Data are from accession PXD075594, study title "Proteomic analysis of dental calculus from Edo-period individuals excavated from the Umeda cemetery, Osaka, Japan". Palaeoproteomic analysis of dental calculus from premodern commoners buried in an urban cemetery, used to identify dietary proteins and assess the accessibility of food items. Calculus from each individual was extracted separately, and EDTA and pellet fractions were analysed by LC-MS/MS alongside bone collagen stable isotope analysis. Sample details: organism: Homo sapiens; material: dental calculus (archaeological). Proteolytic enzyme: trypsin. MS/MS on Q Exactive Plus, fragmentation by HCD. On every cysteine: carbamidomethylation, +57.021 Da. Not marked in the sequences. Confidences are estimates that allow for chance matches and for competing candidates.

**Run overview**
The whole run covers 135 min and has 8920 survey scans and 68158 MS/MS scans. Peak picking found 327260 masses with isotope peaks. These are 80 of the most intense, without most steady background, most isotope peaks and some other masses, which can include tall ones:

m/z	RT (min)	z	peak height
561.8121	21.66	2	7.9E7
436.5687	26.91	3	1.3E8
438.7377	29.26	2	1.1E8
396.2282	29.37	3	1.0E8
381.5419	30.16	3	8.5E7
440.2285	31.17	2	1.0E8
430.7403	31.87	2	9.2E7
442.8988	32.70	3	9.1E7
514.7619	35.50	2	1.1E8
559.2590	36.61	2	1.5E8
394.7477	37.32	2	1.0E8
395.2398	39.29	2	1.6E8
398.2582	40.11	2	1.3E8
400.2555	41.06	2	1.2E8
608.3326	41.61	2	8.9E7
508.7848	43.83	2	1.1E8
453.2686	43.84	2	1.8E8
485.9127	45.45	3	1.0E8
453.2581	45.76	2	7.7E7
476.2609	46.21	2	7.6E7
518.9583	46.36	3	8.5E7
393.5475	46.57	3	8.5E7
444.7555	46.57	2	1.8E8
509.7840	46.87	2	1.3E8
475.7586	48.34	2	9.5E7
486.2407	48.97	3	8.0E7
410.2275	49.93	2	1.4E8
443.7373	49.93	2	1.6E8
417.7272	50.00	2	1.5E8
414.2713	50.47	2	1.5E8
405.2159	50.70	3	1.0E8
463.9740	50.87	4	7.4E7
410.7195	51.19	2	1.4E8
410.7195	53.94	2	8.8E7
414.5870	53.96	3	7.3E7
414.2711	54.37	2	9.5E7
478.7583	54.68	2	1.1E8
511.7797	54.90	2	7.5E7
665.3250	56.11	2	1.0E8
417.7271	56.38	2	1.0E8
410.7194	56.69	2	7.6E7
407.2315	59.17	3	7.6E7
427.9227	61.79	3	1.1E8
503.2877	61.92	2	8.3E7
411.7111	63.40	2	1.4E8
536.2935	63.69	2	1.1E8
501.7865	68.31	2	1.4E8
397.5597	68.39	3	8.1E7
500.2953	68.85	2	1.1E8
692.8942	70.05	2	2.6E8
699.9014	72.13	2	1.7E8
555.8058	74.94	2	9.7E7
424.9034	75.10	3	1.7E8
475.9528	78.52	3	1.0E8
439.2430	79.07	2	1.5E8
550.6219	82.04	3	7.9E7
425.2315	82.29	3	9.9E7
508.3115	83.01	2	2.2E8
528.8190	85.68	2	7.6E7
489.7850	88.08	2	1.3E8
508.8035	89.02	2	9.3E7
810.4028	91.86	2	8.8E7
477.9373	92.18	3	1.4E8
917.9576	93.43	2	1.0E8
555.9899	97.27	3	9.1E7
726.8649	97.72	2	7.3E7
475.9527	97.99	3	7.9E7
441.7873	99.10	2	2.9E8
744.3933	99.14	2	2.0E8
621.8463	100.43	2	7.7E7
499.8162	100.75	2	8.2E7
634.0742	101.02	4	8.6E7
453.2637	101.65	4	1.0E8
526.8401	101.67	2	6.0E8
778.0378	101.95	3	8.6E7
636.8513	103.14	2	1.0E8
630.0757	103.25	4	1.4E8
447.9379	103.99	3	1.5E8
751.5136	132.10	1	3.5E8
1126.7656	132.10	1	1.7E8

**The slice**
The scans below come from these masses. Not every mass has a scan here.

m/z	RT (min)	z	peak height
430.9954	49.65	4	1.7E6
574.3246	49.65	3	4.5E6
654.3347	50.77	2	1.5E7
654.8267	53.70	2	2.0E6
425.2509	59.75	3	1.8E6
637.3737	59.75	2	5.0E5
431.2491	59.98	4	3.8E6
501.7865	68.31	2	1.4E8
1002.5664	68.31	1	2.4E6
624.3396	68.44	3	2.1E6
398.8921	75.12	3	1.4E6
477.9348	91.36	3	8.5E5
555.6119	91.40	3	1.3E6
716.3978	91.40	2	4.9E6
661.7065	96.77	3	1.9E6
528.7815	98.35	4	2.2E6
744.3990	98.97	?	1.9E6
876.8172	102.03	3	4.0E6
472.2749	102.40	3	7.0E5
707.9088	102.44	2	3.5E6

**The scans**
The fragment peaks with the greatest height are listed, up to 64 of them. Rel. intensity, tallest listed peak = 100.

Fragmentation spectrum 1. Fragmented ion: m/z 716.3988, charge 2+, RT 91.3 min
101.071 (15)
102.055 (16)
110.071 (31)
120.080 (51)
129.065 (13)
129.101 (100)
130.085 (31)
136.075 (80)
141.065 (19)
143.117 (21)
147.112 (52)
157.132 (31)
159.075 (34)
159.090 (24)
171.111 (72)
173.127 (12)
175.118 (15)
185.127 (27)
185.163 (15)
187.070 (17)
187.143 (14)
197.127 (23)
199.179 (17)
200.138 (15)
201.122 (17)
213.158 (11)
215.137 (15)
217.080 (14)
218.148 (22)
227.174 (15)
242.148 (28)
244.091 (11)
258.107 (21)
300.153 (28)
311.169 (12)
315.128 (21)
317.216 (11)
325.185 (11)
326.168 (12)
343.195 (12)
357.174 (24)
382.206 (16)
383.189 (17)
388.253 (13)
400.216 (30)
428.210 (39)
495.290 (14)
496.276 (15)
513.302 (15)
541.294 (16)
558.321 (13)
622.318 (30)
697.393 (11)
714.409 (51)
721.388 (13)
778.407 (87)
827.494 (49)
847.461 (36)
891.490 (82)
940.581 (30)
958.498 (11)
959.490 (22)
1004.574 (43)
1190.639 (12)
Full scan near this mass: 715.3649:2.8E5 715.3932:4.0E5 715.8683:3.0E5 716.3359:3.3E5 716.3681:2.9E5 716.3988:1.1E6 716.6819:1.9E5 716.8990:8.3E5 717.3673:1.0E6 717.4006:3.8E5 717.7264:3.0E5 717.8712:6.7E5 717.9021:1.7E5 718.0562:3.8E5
Possible identities:
- LGAN[Deamidated]AILGVSM[Oxidation]AVAK, 99%
Peak annotations: 147.112 is y(1) | 218.148 is y(2) | 317.216 is y(3) | 388.253 is y(4) | 622.318 is y(6) | 721.388 is y(7) | 778.407 is y(8) | 891.490 is y(9) | 1004.574 is y(10) | 1190.639 is y(12) | 171.111 is b(2) | 242.148 is b(3) | 357.174 is b(4) | 428.210 is b(5) | 541.294 is b(6) | 129.101 is y(1)-H2O | 130.085 is y(1)-NH3 | 200.138 is y(2)-H2O | 201.122 is y(2)-NH3 | 558.321 is y(6)-CH4SO | 714.409 is y(8)-CH4SO | 827.494 is y(9)-CH4SO | 940.581 is y(10)-CH4SO | 143.117 is a(2) | 400.216 is a(5) | 513.302 is a(6) | 244.091 is GAN[Deamidated] internal | 258.107 is AN[Deamidated]A internal | 300.153 is N[Deamidated]AI internal | 315.128 is GAN[Deamidated]A internal

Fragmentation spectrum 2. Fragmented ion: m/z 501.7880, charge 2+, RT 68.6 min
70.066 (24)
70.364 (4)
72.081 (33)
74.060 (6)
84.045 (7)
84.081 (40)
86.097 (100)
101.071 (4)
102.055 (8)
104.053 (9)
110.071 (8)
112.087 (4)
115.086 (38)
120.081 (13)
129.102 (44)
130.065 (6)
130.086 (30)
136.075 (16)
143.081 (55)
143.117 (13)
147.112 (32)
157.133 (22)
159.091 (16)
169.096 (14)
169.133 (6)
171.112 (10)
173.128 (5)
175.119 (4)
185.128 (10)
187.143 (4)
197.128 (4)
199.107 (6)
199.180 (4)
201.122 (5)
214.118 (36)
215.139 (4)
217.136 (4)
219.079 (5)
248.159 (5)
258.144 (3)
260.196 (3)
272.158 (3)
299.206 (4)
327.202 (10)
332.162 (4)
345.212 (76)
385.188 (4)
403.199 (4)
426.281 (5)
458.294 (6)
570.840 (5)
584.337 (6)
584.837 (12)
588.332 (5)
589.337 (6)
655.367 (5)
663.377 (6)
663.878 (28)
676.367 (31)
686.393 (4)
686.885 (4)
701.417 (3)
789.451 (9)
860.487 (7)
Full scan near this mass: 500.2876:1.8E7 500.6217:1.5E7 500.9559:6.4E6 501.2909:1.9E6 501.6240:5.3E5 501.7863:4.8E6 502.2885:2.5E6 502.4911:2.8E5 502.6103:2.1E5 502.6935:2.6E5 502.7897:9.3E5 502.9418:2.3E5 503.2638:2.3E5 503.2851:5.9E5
Possible identities:
- AAALSMIPTK, 99%
Peak annotations: 147.112 is y(1) | 248.159 is y(2) | 345.212 is y(3) | 458.294 is y(4) | 589.337 is y(5) | 676.367 is y(6) | 789.451 is y(7) | 860.487 is y(8) | 143.081 is b(2) | 214.118 is b(3) | 327.202 is b(4) | 129.102 is y(1)-H2O | 130.086 is y(1)-NH3 | 115.086 is a(2) | 299.206 is a(4) | 157.133 is AL-CO internal | 171.112 is PT-CO internal | 173.128 is LS-CO internal | 185.128 is AL internal | 199.107 is PT internal | 201.122 is LS internal | 219.079 is SM internal | 272.158 is ALS internal | 332.162 is LSM internal | 403.199 is ALSM internal | 70.066 is immonium P | 74.060 is immonium T | 84.081 is immonium K-NH3 | 86.097 is immonium L/I | 104.053 is immonium M

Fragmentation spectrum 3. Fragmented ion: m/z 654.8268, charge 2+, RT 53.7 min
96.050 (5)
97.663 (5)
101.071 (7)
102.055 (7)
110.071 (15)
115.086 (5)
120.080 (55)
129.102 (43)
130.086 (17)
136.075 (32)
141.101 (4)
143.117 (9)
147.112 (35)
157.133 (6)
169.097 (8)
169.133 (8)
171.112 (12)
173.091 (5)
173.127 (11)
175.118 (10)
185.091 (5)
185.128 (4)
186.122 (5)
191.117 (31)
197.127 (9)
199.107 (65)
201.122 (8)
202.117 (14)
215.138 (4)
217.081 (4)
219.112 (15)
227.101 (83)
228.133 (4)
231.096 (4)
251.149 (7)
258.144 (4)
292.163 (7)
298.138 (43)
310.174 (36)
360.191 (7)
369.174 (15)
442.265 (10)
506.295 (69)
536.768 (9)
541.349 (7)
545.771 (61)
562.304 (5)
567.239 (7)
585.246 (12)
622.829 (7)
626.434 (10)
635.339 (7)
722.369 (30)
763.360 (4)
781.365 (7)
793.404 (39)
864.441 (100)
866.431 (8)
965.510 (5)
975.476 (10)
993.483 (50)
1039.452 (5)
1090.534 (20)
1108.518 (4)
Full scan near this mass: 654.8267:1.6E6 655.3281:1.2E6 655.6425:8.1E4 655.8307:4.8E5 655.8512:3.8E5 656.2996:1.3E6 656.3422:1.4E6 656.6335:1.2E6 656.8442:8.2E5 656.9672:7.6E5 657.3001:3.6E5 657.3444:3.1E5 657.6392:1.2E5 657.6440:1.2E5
Possible identities:
- FAPQ[Deamidated]AASEPVYK, 99%
Peak annotations: 147.112 is y(1) | 310.174 is y(2) | 506.295 is y(4) | 635.339 is y(5) | 722.369 is y(6) | 793.404 is y(7) | 864.441 is y(8) | 993.483 is y(9) | 1090.534 is y(10) | 545.771 is y(10)^2 | 219.112 is b(2) | 129.102 is y(1)-H2O | 130.086 is y(1)-NH3 | 292.163 is y(2)-H2O | 975.476 is y(9)-H2O | 536.768 is y(10)-H2O^2 | 191.117 is a(2) | 141.101 is AP-CO internal | 169.097 is AP internal | 169.133 is PV-CO internal | 197.127 is PV internal | 199.107 is PQ[Deamidated]-CO internal | 217.081 is SE internal | 227.101 is PQ[Deamidated] internal | 298.138 is APQ[Deamidated] internal | 360.191 is PVY internal | 369.174 is APQ[Deamidated]A internal | 585.246 is PQ[Deamidated]AASE internal | 102.055 is immonium E | 120.080 is immonium F | 136.075 is immonium Y

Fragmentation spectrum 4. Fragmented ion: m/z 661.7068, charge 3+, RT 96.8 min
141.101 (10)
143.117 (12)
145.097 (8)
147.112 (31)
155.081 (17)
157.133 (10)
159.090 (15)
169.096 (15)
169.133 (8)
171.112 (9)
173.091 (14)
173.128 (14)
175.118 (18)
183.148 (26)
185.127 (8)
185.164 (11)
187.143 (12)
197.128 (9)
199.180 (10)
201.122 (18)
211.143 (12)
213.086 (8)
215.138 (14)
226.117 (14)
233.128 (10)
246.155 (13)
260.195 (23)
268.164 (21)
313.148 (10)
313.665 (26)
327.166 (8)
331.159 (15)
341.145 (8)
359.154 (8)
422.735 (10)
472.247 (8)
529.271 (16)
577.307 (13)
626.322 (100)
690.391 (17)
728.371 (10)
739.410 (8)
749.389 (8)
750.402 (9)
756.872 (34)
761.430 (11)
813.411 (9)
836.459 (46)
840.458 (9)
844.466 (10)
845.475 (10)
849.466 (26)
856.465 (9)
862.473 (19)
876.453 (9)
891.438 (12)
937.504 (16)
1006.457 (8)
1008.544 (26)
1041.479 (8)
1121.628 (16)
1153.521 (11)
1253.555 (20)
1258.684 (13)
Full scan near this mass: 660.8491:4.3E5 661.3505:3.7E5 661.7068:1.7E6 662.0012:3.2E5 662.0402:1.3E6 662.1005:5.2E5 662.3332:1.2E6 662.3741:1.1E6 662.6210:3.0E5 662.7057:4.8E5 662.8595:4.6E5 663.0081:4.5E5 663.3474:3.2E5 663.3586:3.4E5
Possible identities:
- ATLPQTIHLATPLPGPEAR, 99%
Peak annotations: 175.118 is y(1) | 246.155 is y(2) | 472.247 is y(4) | 529.271 is y(5) | 626.322 is y(6) | 313.665 is y(6)^2 | 739.410 is y(7) | 836.459 is y(8) | 937.504 is y(9) | 1008.544 is y(10) | 1121.628 is y(11) | 1258.684 is y(12) | 849.466 is y(16)^2 | 173.091 is b(2) | 862.473 is b(8) | 840.458 is y(16)-H2O^2 | 155.081 is b(2)-H2O | 268.164 is b(3)-H2O | 844.466 is b(8)-H2O | 422.735 is b(8)-H2O^2 | 145.097 is a(2) | 157.133 is LA-CO internal | 183.148 is LP-CO internal | 185.127 is LA internal | 187.143 is TL-CO internal | 197.128 is TL-H2O internal | 211.143 is LP internal | 215.138 is TL internal | 226.117 is PQ internal | 327.166 is PQT internal | 577.307 is PQTIH internal | 690.391 is PQTIHL internal | 845.475 is b(8)-H2O iso1

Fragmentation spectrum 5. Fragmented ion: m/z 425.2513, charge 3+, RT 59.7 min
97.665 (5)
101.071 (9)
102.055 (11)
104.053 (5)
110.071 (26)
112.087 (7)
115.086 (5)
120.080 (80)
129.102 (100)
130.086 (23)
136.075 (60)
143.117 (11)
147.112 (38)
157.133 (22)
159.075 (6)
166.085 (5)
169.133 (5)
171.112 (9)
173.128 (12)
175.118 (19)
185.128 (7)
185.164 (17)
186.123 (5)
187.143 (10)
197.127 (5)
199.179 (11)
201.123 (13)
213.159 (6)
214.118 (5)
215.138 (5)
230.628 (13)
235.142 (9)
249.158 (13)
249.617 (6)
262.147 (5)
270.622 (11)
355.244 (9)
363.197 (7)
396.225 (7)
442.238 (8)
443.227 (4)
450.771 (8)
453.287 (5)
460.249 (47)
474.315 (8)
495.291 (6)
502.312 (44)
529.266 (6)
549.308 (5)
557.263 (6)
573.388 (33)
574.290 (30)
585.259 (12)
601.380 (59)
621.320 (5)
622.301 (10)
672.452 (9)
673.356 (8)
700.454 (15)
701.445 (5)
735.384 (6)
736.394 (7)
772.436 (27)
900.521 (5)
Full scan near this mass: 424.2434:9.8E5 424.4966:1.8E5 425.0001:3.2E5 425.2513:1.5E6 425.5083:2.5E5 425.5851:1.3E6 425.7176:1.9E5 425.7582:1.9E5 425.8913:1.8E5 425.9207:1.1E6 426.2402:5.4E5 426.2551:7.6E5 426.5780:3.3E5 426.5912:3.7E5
Possible identities:
- RVVFVVNPTSR, 99%
Peak annotations: 175.118 is y(1) | 262.147 is y(2) | 363.197 is y(3) | 460.249 is y(4) | 230.628 is y(4)^2 | 574.290 is y(5) | 673.356 is y(6) | 772.436 is y(7) | 355.244 is b(3) | 502.312 is b(4) | 601.380 is b(5) | 700.454 is b(6) | 442.238 is y(4)-H2O | 443.227 is y(4)-NH3 | 557.263 is y(5)-NH3 | 120.080 is b(2)-NH3^2 | 474.315 is a(4) | 573.388 is a(5) | 672.452 is a(6) | 112.087 is immonium R-NH3

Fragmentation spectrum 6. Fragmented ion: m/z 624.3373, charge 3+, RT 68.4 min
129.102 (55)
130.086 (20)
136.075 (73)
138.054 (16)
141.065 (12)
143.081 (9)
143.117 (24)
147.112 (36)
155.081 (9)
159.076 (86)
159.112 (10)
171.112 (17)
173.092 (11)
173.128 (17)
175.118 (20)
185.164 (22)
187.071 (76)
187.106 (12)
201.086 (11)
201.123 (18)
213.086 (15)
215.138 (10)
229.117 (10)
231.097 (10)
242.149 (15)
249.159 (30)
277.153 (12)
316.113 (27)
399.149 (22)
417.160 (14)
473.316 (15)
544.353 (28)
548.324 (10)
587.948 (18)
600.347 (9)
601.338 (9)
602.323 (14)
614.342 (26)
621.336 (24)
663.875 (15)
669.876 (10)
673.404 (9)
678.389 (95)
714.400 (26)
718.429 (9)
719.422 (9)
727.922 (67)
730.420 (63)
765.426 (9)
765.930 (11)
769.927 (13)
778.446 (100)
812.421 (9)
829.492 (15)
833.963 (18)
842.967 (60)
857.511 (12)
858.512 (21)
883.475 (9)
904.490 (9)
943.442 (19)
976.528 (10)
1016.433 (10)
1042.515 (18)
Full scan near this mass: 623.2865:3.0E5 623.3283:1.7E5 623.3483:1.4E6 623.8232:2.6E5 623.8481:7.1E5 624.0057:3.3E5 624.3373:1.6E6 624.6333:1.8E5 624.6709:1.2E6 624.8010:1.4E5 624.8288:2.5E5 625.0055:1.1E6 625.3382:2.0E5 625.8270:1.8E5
Possible identities:
- N[Deamidated]AETVGVRDVVGEAGLRK, 98%
Peak annotations: 147.112 is y(1) | 473.316 is y(4) | 544.353 is y(5) | 673.404 is y(6) | 730.420 is y(7) | 829.492 is y(8) | 600.347 is y(11)^2 | 678.389 is y(13)^2 | 727.922 is y(14)^2 | 778.446 is y(15)^2 | 842.967 is y(16)^2 | 187.071 is b(2) | 316.113 is b(3) | 417.160 is b(4) | 943.442 is b(9) | 1042.515 is b(10) | 129.102 is y(1)-H2O | 130.086 is y(1)-NH3 | 669.876 is y(13)-NH3^2 | 769.927 is y(15)-NH3^2 | 833.963 is y(16)-H2O^2 | 399.149 is b(4)-H2O | 159.076 is a(2) | 143.117 is GL-CO internal | 171.112 is GL internal | 173.092 is AE-CO internal | 173.128 is TV-CO internal | 201.086 is AE internal | 201.123 is TV internal | 213.086 is ET-H2O internal | 231.097 is ET internal | 242.149 is AGL internal

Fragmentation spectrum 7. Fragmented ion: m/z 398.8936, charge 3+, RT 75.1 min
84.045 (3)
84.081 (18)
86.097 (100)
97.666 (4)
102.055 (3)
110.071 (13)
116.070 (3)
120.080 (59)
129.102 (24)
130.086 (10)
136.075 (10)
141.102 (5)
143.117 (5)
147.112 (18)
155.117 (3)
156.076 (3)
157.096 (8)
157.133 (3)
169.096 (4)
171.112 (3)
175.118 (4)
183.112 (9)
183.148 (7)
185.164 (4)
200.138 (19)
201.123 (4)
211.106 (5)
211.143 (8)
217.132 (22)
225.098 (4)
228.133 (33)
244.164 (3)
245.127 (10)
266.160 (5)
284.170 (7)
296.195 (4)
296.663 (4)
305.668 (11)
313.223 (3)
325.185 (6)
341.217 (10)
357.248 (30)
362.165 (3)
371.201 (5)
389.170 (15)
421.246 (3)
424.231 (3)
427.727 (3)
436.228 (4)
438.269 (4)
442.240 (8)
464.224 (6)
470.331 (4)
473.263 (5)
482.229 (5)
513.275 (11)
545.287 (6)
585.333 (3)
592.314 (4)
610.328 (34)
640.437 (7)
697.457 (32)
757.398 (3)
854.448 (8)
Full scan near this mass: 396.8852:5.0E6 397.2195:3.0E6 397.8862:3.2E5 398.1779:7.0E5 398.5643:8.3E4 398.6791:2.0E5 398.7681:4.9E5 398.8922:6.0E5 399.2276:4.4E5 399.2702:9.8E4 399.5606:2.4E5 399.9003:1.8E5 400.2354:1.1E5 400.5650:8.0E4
Possible identities:
- GVLARMEYKK, 45%
- something else, 55%
Peak annotations: 147.112 is y(1) | 438.269 is y(3) | 854.448 is y(6) | 427.727 is y(6)^2 | 157.096 is b(2) | 341.217 is b(4) | 757.398 is b(7) | 130.086 is y(1)-NH3 | 421.246 is y(3)-NH3 | 129.102 is a(2) | 313.223 is a(4) | 84.045 is immonium E-H2O | 84.081 is immonium K-NH3 | 86.097 is immonium L/I | 102.055 is immonium E | 136.075 is immonium Y

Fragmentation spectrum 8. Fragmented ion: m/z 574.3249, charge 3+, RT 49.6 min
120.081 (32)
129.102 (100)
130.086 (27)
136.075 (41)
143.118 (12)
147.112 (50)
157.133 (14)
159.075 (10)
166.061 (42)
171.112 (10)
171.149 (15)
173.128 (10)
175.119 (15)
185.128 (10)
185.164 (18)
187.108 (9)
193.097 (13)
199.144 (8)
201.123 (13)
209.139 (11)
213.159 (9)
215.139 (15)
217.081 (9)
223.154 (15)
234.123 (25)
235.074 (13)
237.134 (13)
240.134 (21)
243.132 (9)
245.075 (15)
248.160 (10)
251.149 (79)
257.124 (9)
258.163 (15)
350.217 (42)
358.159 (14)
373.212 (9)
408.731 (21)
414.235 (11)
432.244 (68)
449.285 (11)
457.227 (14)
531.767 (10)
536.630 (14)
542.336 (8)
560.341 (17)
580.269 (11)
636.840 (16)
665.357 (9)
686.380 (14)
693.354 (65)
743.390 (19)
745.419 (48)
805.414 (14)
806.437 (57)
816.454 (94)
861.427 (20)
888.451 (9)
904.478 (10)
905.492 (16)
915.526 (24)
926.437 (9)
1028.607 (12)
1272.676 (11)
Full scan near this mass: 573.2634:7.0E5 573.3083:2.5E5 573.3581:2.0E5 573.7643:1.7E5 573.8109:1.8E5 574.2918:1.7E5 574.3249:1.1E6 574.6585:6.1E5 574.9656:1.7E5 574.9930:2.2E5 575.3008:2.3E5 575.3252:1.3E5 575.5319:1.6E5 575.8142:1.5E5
Possible identities:
- IHVVDELVAGQKPSTK, 99%
Peak annotations: 147.112 is y(1) | 248.160 is y(2) | 432.244 is y(4) | 560.341 is y(5) | 745.419 is y(7) | 373.212 is y(7)^2 | 816.454 is y(8) | 408.731 is y(8)^2 | 915.526 is y(9) | 1028.607 is y(10) | 1272.676 is y(12) | 636.840 is y(12)^2 | 686.380 is y(13)^2 | 536.630 is y(15)^3 | 251.149 is b(2) | 350.217 is b(3) | 449.285 is b(4) | 693.354 is b(6) | 806.437 is b(7) | 129.102 is y(1)-H2O | 130.086 is y(1)-NH3 | 414.235 is y(4)-H2O | 223.154 is a(2) | 665.357 is a(6) | 143.118 is VA-CO internal | 171.112 is VA internal | 171.149 is VV-CO internal | 185.164 is LV-CO internal | 199.144 is VV internal | 209.139 is HV-CO internal | 213.159 is LV internal | 215.139 is EL-CO internal | 217.081 is DE-CO internal | 237.134 is HV internal | 243.132 is EL internal | 245.075 is DE internal | 257.124 is AGQ internal | 358.159 is DEL internal | 457.227 is VDEL internal

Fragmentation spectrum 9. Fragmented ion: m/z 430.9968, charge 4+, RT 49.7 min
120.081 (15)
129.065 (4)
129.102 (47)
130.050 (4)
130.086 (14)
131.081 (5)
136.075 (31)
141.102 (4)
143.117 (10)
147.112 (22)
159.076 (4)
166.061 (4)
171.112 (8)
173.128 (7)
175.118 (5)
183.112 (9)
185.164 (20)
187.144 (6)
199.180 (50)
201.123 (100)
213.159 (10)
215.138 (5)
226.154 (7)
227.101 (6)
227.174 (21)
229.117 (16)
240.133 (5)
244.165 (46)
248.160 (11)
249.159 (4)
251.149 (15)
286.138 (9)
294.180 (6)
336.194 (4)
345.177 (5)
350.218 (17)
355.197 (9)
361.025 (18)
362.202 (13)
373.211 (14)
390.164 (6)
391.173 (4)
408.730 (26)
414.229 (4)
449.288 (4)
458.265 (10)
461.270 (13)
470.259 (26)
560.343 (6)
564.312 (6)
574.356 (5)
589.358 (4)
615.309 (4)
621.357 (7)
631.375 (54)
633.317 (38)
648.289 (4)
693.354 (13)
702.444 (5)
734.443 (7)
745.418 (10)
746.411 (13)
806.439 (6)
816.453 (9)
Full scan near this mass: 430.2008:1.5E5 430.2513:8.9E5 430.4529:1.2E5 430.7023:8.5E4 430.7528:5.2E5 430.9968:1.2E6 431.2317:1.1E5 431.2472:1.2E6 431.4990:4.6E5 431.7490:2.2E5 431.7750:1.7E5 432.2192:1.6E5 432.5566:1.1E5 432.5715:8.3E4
Same neutral mass as scan 8, at another charge and at about the same time. Recurring here: scan 8's b(7), y(1), y(2), y(5), y(7), y(7)^2, y(8) and y(8)^2.
Possible identities:
- IHVVDELVAGQKPSTK, 99%
Peak annotations: 147.112 is y(1) | 248.160 is y(2) | 560.343 is y(5) | 745.418 is y(7) | 373.211 is y(7)^2 | 816.453 is y(8) | 408.730 is y(8)^2 | 458.265 is y(9)^2 | 251.149 is b(2) | 350.218 is b(3) | 449.288 is b(4) | 564.312 is b(5) | 693.354 is b(6) | 806.439 is b(7) | 129.102 is y(1)-H2O | 130.086 is y(1)-NH3 | 414.229 is y(4)-H2O | 286.138 is PST internal

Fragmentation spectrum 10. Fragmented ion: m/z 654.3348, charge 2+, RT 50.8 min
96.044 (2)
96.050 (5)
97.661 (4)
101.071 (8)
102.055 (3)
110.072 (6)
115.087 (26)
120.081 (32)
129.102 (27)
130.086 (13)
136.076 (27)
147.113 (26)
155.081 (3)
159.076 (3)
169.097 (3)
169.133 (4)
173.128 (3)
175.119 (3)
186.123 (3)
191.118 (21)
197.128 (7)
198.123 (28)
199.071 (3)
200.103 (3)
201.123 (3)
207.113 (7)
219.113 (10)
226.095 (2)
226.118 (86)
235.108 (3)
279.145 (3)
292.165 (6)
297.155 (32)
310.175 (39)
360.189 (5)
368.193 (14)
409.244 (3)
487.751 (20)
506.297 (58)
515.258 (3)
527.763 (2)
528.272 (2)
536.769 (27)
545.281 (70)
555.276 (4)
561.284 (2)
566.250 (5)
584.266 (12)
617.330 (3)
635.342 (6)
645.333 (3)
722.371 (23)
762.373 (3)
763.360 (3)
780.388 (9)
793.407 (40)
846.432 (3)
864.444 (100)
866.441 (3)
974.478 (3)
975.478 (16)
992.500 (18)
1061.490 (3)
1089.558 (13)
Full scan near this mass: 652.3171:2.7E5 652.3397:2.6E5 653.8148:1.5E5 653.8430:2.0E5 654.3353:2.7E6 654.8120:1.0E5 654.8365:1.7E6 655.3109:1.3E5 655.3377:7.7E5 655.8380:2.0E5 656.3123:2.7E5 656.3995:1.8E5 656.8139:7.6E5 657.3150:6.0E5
Relative to scan 3, the neutral mass is about 0.98 Da lighter. The peaks in common include scan 3's b(2), y(1), y(2), y(4), y(5), y(6), y(7) and y(8). Shifted by that mass, divided by the ion's charge: that scan's y(9) to 992.500, y(10) to 1089.558, y(10)^2 to 545.281.
Possible identities:
- FAPQAASEPVYK, 99%
Peak annotations: 147.113 is y(1) | 310.175 is y(2) | 409.244 is y(3) | 506.297 is y(4) | 635.342 is y(5) | 722.371 is y(6) | 793.407 is y(7) | 864.444 is y(8) | 992.500 is y(9) | 1089.558 is y(10) | 545.281 is y(10)^2 | 219.113 is b(2) | 515.258 is b(5) | 129.102 is y(1)-H2O | 130.086 is y(1)-NH3 | 292.165 is y(2)-H2O | 617.330 is y(5)-H2O | 846.432 is y(8)-H2O | 975.478 is y(9)-NH3 | 487.751 is y(9)-H2O^2 | 536.769 is y(10)-NH3^2 | 191.118 is a(2) | 645.333 is precursor-H2O^2 | 159.076 is AS internal | 169.097 is AP internal | 169.133 is PV-CO internal | 197.128 is PV internal | 198.123 is PQ-CO internal | 200.103 is QA internal | 226.118 is PQ internal | 297.155 is APQ internal | 360.189 is PVY internal | 368.193 is APQA internal | 584.266 is PQAASE internal | 101.071 is immonium Q | 102.055 is immonium E | 120.081 is immonium F | 136.076 is immonium Y

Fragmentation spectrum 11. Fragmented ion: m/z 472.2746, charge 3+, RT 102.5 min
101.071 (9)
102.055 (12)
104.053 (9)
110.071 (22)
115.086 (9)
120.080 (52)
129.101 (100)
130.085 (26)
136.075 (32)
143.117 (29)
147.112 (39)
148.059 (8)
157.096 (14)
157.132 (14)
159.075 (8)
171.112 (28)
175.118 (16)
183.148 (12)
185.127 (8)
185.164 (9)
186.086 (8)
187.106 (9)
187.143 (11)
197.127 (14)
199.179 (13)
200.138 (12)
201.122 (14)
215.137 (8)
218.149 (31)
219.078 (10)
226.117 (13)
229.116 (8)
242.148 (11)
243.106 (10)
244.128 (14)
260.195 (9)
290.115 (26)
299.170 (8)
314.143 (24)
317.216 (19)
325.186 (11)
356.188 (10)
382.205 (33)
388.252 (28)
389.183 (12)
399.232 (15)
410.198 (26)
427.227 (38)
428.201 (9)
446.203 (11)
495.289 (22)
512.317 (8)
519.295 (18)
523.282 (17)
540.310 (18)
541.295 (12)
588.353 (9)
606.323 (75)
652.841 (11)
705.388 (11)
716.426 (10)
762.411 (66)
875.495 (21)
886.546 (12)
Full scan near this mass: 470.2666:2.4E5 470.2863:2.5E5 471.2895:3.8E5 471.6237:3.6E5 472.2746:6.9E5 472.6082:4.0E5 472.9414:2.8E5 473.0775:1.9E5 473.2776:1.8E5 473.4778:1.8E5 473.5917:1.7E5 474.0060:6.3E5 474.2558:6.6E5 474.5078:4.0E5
Compared with scan 1, this peptide measures about 16.98 Da lighter. The peaks in common include scan 1's b(2), b(3), y(1), y(2), y(3) and y(4).
Possible identities:
- LGANAILGVSMAVAK, 99%
Peak annotations: 147.112 is y(1) | 218.149 is y(2) | 317.216 is y(3) | 388.252 is y(4) | 519.295 is y(5) | 606.323 is y(6) | 705.388 is y(7) | 762.411 is y(8) | 875.495 is y(9) | 171.112 is b(2) | 242.148 is b(3) | 356.188 is b(4) | 427.227 is b(5) | 540.310 is b(6) | 129.101 is y(1)-H2O | 130.085 is y(1)-NH3 | 200.138 is y(2)-H2O | 201.122 is y(2)-NH3 | 410.198 is b(5)-NH3 | 523.282 is b(6)-NH3 | 143.117 is a(2) | 399.232 is a(5) | 512.317 is a(6) | 157.096 is GV internal | 157.132 is AI-CO internal | 185.127 is AI internal | 186.086 is AN internal | 187.106 is VS internal | 219.078 is SM internal | 226.117 is GVS-H2O internal | 243.106 is GAN internal | 244.128 is GVS internal | 290.115 is SMA internal | 299.170 is NAI internal | 314.143 is GANA internal | 389.183 is VSMA internal | 104.053 is immonium M

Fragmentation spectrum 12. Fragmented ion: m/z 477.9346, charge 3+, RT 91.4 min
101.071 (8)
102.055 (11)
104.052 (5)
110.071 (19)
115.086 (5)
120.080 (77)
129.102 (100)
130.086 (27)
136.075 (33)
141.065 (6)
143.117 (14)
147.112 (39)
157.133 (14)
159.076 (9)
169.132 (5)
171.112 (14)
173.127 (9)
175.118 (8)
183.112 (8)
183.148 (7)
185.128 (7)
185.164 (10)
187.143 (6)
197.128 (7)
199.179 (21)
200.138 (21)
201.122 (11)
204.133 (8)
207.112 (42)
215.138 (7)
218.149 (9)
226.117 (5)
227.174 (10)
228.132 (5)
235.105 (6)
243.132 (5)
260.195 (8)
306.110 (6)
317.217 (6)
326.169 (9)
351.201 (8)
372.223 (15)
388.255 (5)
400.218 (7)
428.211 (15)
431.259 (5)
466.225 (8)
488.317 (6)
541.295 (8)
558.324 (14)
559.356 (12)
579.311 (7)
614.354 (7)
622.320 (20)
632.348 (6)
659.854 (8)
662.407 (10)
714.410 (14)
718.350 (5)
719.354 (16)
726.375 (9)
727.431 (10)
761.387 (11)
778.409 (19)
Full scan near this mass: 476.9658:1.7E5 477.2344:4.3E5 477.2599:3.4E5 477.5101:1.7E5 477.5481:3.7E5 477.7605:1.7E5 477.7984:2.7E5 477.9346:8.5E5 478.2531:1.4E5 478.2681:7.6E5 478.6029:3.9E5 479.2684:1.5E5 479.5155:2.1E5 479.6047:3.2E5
The same neutral mass as scan 1, at another charge and at about the same time. Recurring here: scan 1's b(5), b(6), y(1), y(2), y(3), y(4), y(6) and y(8).
Possible identities:
- LGAN[Deamidated]AILGVSM[Oxidation]AVAK, 90%
Peak annotations: 147.112 is y(1) | 218.149 is y(2) | 317.217 is y(3) | 388.255 is y(4) | 622.320 is y(6) | 778.409 is y(8) | 659.854 is y(14)^2 | 171.112 is b(2) | 428.211 is b(5) | 541.295 is b(6) | 129.102 is y(1)-H2O | 130.086 is y(1)-NH3 | 200.138 is y(2)-H2O | 201.122 is y(2)-NH3 | 558.324 is y(6)-CH4SO | 714.410 is y(8)-CH4SO | 761.387 is y(8)-NH3 | 143.117 is a(2) | 400.218 is a(5) | 306.110 is SM[Oxidation]A internal | 104.052 is immonium M

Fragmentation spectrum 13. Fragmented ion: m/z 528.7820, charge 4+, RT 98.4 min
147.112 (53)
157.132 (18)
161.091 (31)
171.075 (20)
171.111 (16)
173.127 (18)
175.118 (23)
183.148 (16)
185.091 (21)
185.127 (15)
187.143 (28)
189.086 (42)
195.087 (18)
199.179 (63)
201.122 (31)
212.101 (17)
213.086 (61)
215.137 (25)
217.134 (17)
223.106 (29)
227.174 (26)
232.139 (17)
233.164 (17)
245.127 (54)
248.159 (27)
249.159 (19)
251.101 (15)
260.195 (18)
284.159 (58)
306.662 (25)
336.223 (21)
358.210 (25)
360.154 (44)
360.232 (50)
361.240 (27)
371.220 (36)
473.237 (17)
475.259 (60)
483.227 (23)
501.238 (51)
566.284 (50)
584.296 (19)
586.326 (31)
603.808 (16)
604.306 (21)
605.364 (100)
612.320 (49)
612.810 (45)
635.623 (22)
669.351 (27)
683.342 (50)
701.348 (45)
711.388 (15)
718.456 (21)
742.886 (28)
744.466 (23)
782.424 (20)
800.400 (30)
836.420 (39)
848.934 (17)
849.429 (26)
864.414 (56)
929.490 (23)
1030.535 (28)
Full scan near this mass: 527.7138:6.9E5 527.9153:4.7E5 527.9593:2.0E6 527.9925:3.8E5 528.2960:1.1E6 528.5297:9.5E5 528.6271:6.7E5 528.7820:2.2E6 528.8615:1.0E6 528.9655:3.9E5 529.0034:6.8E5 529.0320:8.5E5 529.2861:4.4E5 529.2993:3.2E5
Possible identities:
- STILPDFIGHTFAVHDGRK via the M+1 peak, 50%
- STIIPDFIGHTFAVHDGRK via the M+1 peak, 50%
Peak annotations, taking the likeliest candidate: 147.112 is y(1) | 360.232 is y(3) | 475.259 is y(4) | 612.320 is y(5) | 306.662 is y(5)^2 | 711.388 is y(6) | 782.424 is y(7) | 929.490 is y(8) | 1030.535 is y(9) | 584.296 is y(10)^2 | 612.810 is y(11)^2 | 669.351 is y(12)^2 | 742.886 is y(13)^2 | 800.400 is y(14)^2 | 848.934 is y(15)^2 | 566.284 is y(15)^3 | 189.086 is b(2) | 603.808 is y(11)-H2O^2 | 604.306 is y(11)-NH3^2 | 171.075 is b(2)-H2O | 284.159 is b(3)-H2O | 161.091 is a(2) | 360.154 is PDF internal | 473.237 is LPDF internal | 849.429 is y(15)^2 iso1

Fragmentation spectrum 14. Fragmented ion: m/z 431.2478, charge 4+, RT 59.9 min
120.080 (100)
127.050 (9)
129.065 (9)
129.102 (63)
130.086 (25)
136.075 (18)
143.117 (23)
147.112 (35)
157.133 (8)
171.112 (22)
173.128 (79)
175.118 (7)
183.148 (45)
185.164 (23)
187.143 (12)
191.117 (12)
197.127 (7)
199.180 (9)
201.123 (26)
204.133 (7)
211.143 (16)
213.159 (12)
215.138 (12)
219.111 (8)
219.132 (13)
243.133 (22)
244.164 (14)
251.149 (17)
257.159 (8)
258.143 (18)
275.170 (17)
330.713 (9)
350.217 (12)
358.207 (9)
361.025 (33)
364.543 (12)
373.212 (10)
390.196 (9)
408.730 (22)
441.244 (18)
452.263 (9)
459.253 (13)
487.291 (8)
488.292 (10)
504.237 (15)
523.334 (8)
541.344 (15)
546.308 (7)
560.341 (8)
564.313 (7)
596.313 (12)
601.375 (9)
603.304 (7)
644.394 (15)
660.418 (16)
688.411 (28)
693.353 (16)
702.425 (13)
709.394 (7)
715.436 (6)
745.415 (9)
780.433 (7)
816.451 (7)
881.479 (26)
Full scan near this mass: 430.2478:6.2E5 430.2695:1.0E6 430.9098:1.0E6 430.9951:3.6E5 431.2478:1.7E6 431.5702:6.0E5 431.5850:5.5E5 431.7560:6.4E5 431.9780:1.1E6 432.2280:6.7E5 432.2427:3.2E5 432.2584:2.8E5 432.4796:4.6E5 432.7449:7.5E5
Possible identities:
- IHVVDELVAGQKPSTK via the M+1 peak, 99%
Peak annotations: 147.112 is y(1) | 560.341 is y(5) | 745.415 is y(7) | 373.212 is y(7)^2 | 816.451 is y(8) | 408.730 is y(8)^2 | 251.149 is b(2) | 350.217 is b(3) | 564.313 is b(5) | 693.353 is b(6) | 129.102 is y(1)-H2O | 130.086 is y(1)-NH3

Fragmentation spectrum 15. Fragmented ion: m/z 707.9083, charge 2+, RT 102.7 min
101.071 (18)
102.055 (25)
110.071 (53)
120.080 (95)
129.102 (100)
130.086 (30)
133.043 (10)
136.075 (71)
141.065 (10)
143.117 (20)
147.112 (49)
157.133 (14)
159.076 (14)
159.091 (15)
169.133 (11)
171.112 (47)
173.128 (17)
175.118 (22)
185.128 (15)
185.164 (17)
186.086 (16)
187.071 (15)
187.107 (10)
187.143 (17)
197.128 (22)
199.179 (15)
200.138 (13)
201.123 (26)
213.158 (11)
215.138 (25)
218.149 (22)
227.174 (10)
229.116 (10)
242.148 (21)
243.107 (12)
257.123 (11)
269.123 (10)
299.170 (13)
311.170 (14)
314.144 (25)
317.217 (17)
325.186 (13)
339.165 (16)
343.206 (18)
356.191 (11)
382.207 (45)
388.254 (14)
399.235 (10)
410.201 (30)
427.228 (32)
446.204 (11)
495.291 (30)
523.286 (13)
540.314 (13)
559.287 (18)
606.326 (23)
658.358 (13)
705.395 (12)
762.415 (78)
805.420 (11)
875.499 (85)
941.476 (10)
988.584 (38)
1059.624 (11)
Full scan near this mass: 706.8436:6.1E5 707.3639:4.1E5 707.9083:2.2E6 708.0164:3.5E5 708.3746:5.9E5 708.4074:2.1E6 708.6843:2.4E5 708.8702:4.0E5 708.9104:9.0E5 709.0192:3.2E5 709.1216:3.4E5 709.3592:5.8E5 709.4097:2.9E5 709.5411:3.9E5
The same neutral mass as scan 11, at another charge and at about the same time. Shared peaks include that scan's y(1), y(2), y(3), y(4), y(6), y(7), y(8) and y(9).
Possible identities:
- LGANAILGVSMAVAK, 99%
Peak annotations: 147.112 is y(1) | 218.149 is y(2) | 317.217 is y(3) | 388.254 is y(4) | 606.326 is y(6) | 705.395 is y(7) | 762.415 is y(8) | 875.499 is y(9) | 988.584 is y(10) | 1059.624 is y(11) | 171.112 is b(2) | 242.148 is b(3) | 356.191 is b(4) | 427.228 is b(5) | 540.314 is b(6) | 129.102 is y(1)-H2O | 130.086 is y(1)-NH3 | 200.138 is y(2)-H2O | 201.123 is y(2)-NH3 | 339.165 is b(4)-NH3 | 410.201 is b(5)-NH3 | 523.286 is b(6)-NH3 | 143.117 is a(2) | 399.235 is a(5) | 243.107 is GAN internal | 257.123 is ANA internal | 299.170 is NAI internal | 314.144 is GANA internal

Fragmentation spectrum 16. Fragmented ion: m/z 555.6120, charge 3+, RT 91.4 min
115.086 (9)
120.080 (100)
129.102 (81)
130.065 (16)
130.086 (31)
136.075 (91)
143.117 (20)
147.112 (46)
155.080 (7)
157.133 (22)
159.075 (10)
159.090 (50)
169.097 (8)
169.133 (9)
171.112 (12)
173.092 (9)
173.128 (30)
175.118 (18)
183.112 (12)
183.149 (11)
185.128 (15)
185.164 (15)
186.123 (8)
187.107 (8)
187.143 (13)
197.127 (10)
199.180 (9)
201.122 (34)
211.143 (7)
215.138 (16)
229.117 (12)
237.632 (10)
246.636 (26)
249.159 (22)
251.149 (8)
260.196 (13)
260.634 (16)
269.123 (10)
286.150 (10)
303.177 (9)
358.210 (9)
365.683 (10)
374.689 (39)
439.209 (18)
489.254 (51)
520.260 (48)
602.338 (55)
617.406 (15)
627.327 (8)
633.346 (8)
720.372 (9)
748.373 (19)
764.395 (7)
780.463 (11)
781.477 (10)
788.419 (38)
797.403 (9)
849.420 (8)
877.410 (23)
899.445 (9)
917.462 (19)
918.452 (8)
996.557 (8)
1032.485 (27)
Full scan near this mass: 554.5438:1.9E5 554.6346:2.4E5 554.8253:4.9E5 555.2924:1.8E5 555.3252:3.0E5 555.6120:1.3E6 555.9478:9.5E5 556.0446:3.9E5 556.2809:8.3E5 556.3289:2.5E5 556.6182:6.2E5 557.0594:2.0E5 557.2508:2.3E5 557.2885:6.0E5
Possible identities:
- ERPHLDEWIARGW, 99%
Peak annotations: 489.254 is y(4) | 602.338 is y(5) | 788.419 is y(6) | 917.462 is y(7) | 1032.485 is y(8) | 286.150 is b(2) | 520.260 is b(4) | 260.634 is b(4)^2 | 633.346 is b(5) | 748.373 is b(6) | 374.689 is b(6)^2 | 877.410 is b(7) | 439.209 is b(7)^2 | 899.445 is y(7)-H2O | 269.123 is b(2)-NH3 | 365.683 is b(6)-H2O^2 | 720.372 is a(6) | 849.420 is a(7) | 159.090 is immonium W

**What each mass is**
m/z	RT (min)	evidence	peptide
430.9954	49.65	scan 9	IHVVDELVAGQKPSTK
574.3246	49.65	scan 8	IHVVDELVAGQKPSTK
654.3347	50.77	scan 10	FAPQAASEPVYK
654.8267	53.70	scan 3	FAPQ[Deamidated]AASEPVYK
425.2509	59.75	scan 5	RVVFVVNPTSR
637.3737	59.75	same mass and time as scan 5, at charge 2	RVVFVVNPTSR
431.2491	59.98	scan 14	IHVVDELVAGQKPSTK via the M+1 peak
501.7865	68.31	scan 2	AAALSMIPTK
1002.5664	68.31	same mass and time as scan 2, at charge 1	AAALSMIPTK
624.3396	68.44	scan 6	N[Deamidated]AETVGVRDVVGEAGLRK
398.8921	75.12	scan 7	GVLARMEYKK (only a guess)
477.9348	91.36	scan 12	LGAN[Deamidated]AILGVSM[Oxidation]AVAK
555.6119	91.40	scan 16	ERPHLDEWIARGW
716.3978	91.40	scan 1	LGAN[Deamidated]AILGVSM[Oxidation]AVAK
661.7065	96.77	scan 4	ATLPQTIHLATPLPGPEAR
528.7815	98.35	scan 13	STILPDFIGHTFAVHDGRK via the M+1 peak (I or L uncertain)
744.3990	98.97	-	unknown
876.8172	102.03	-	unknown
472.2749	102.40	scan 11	LGANAILGVSMAVAK
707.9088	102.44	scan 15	LGANAILGVSMAVAK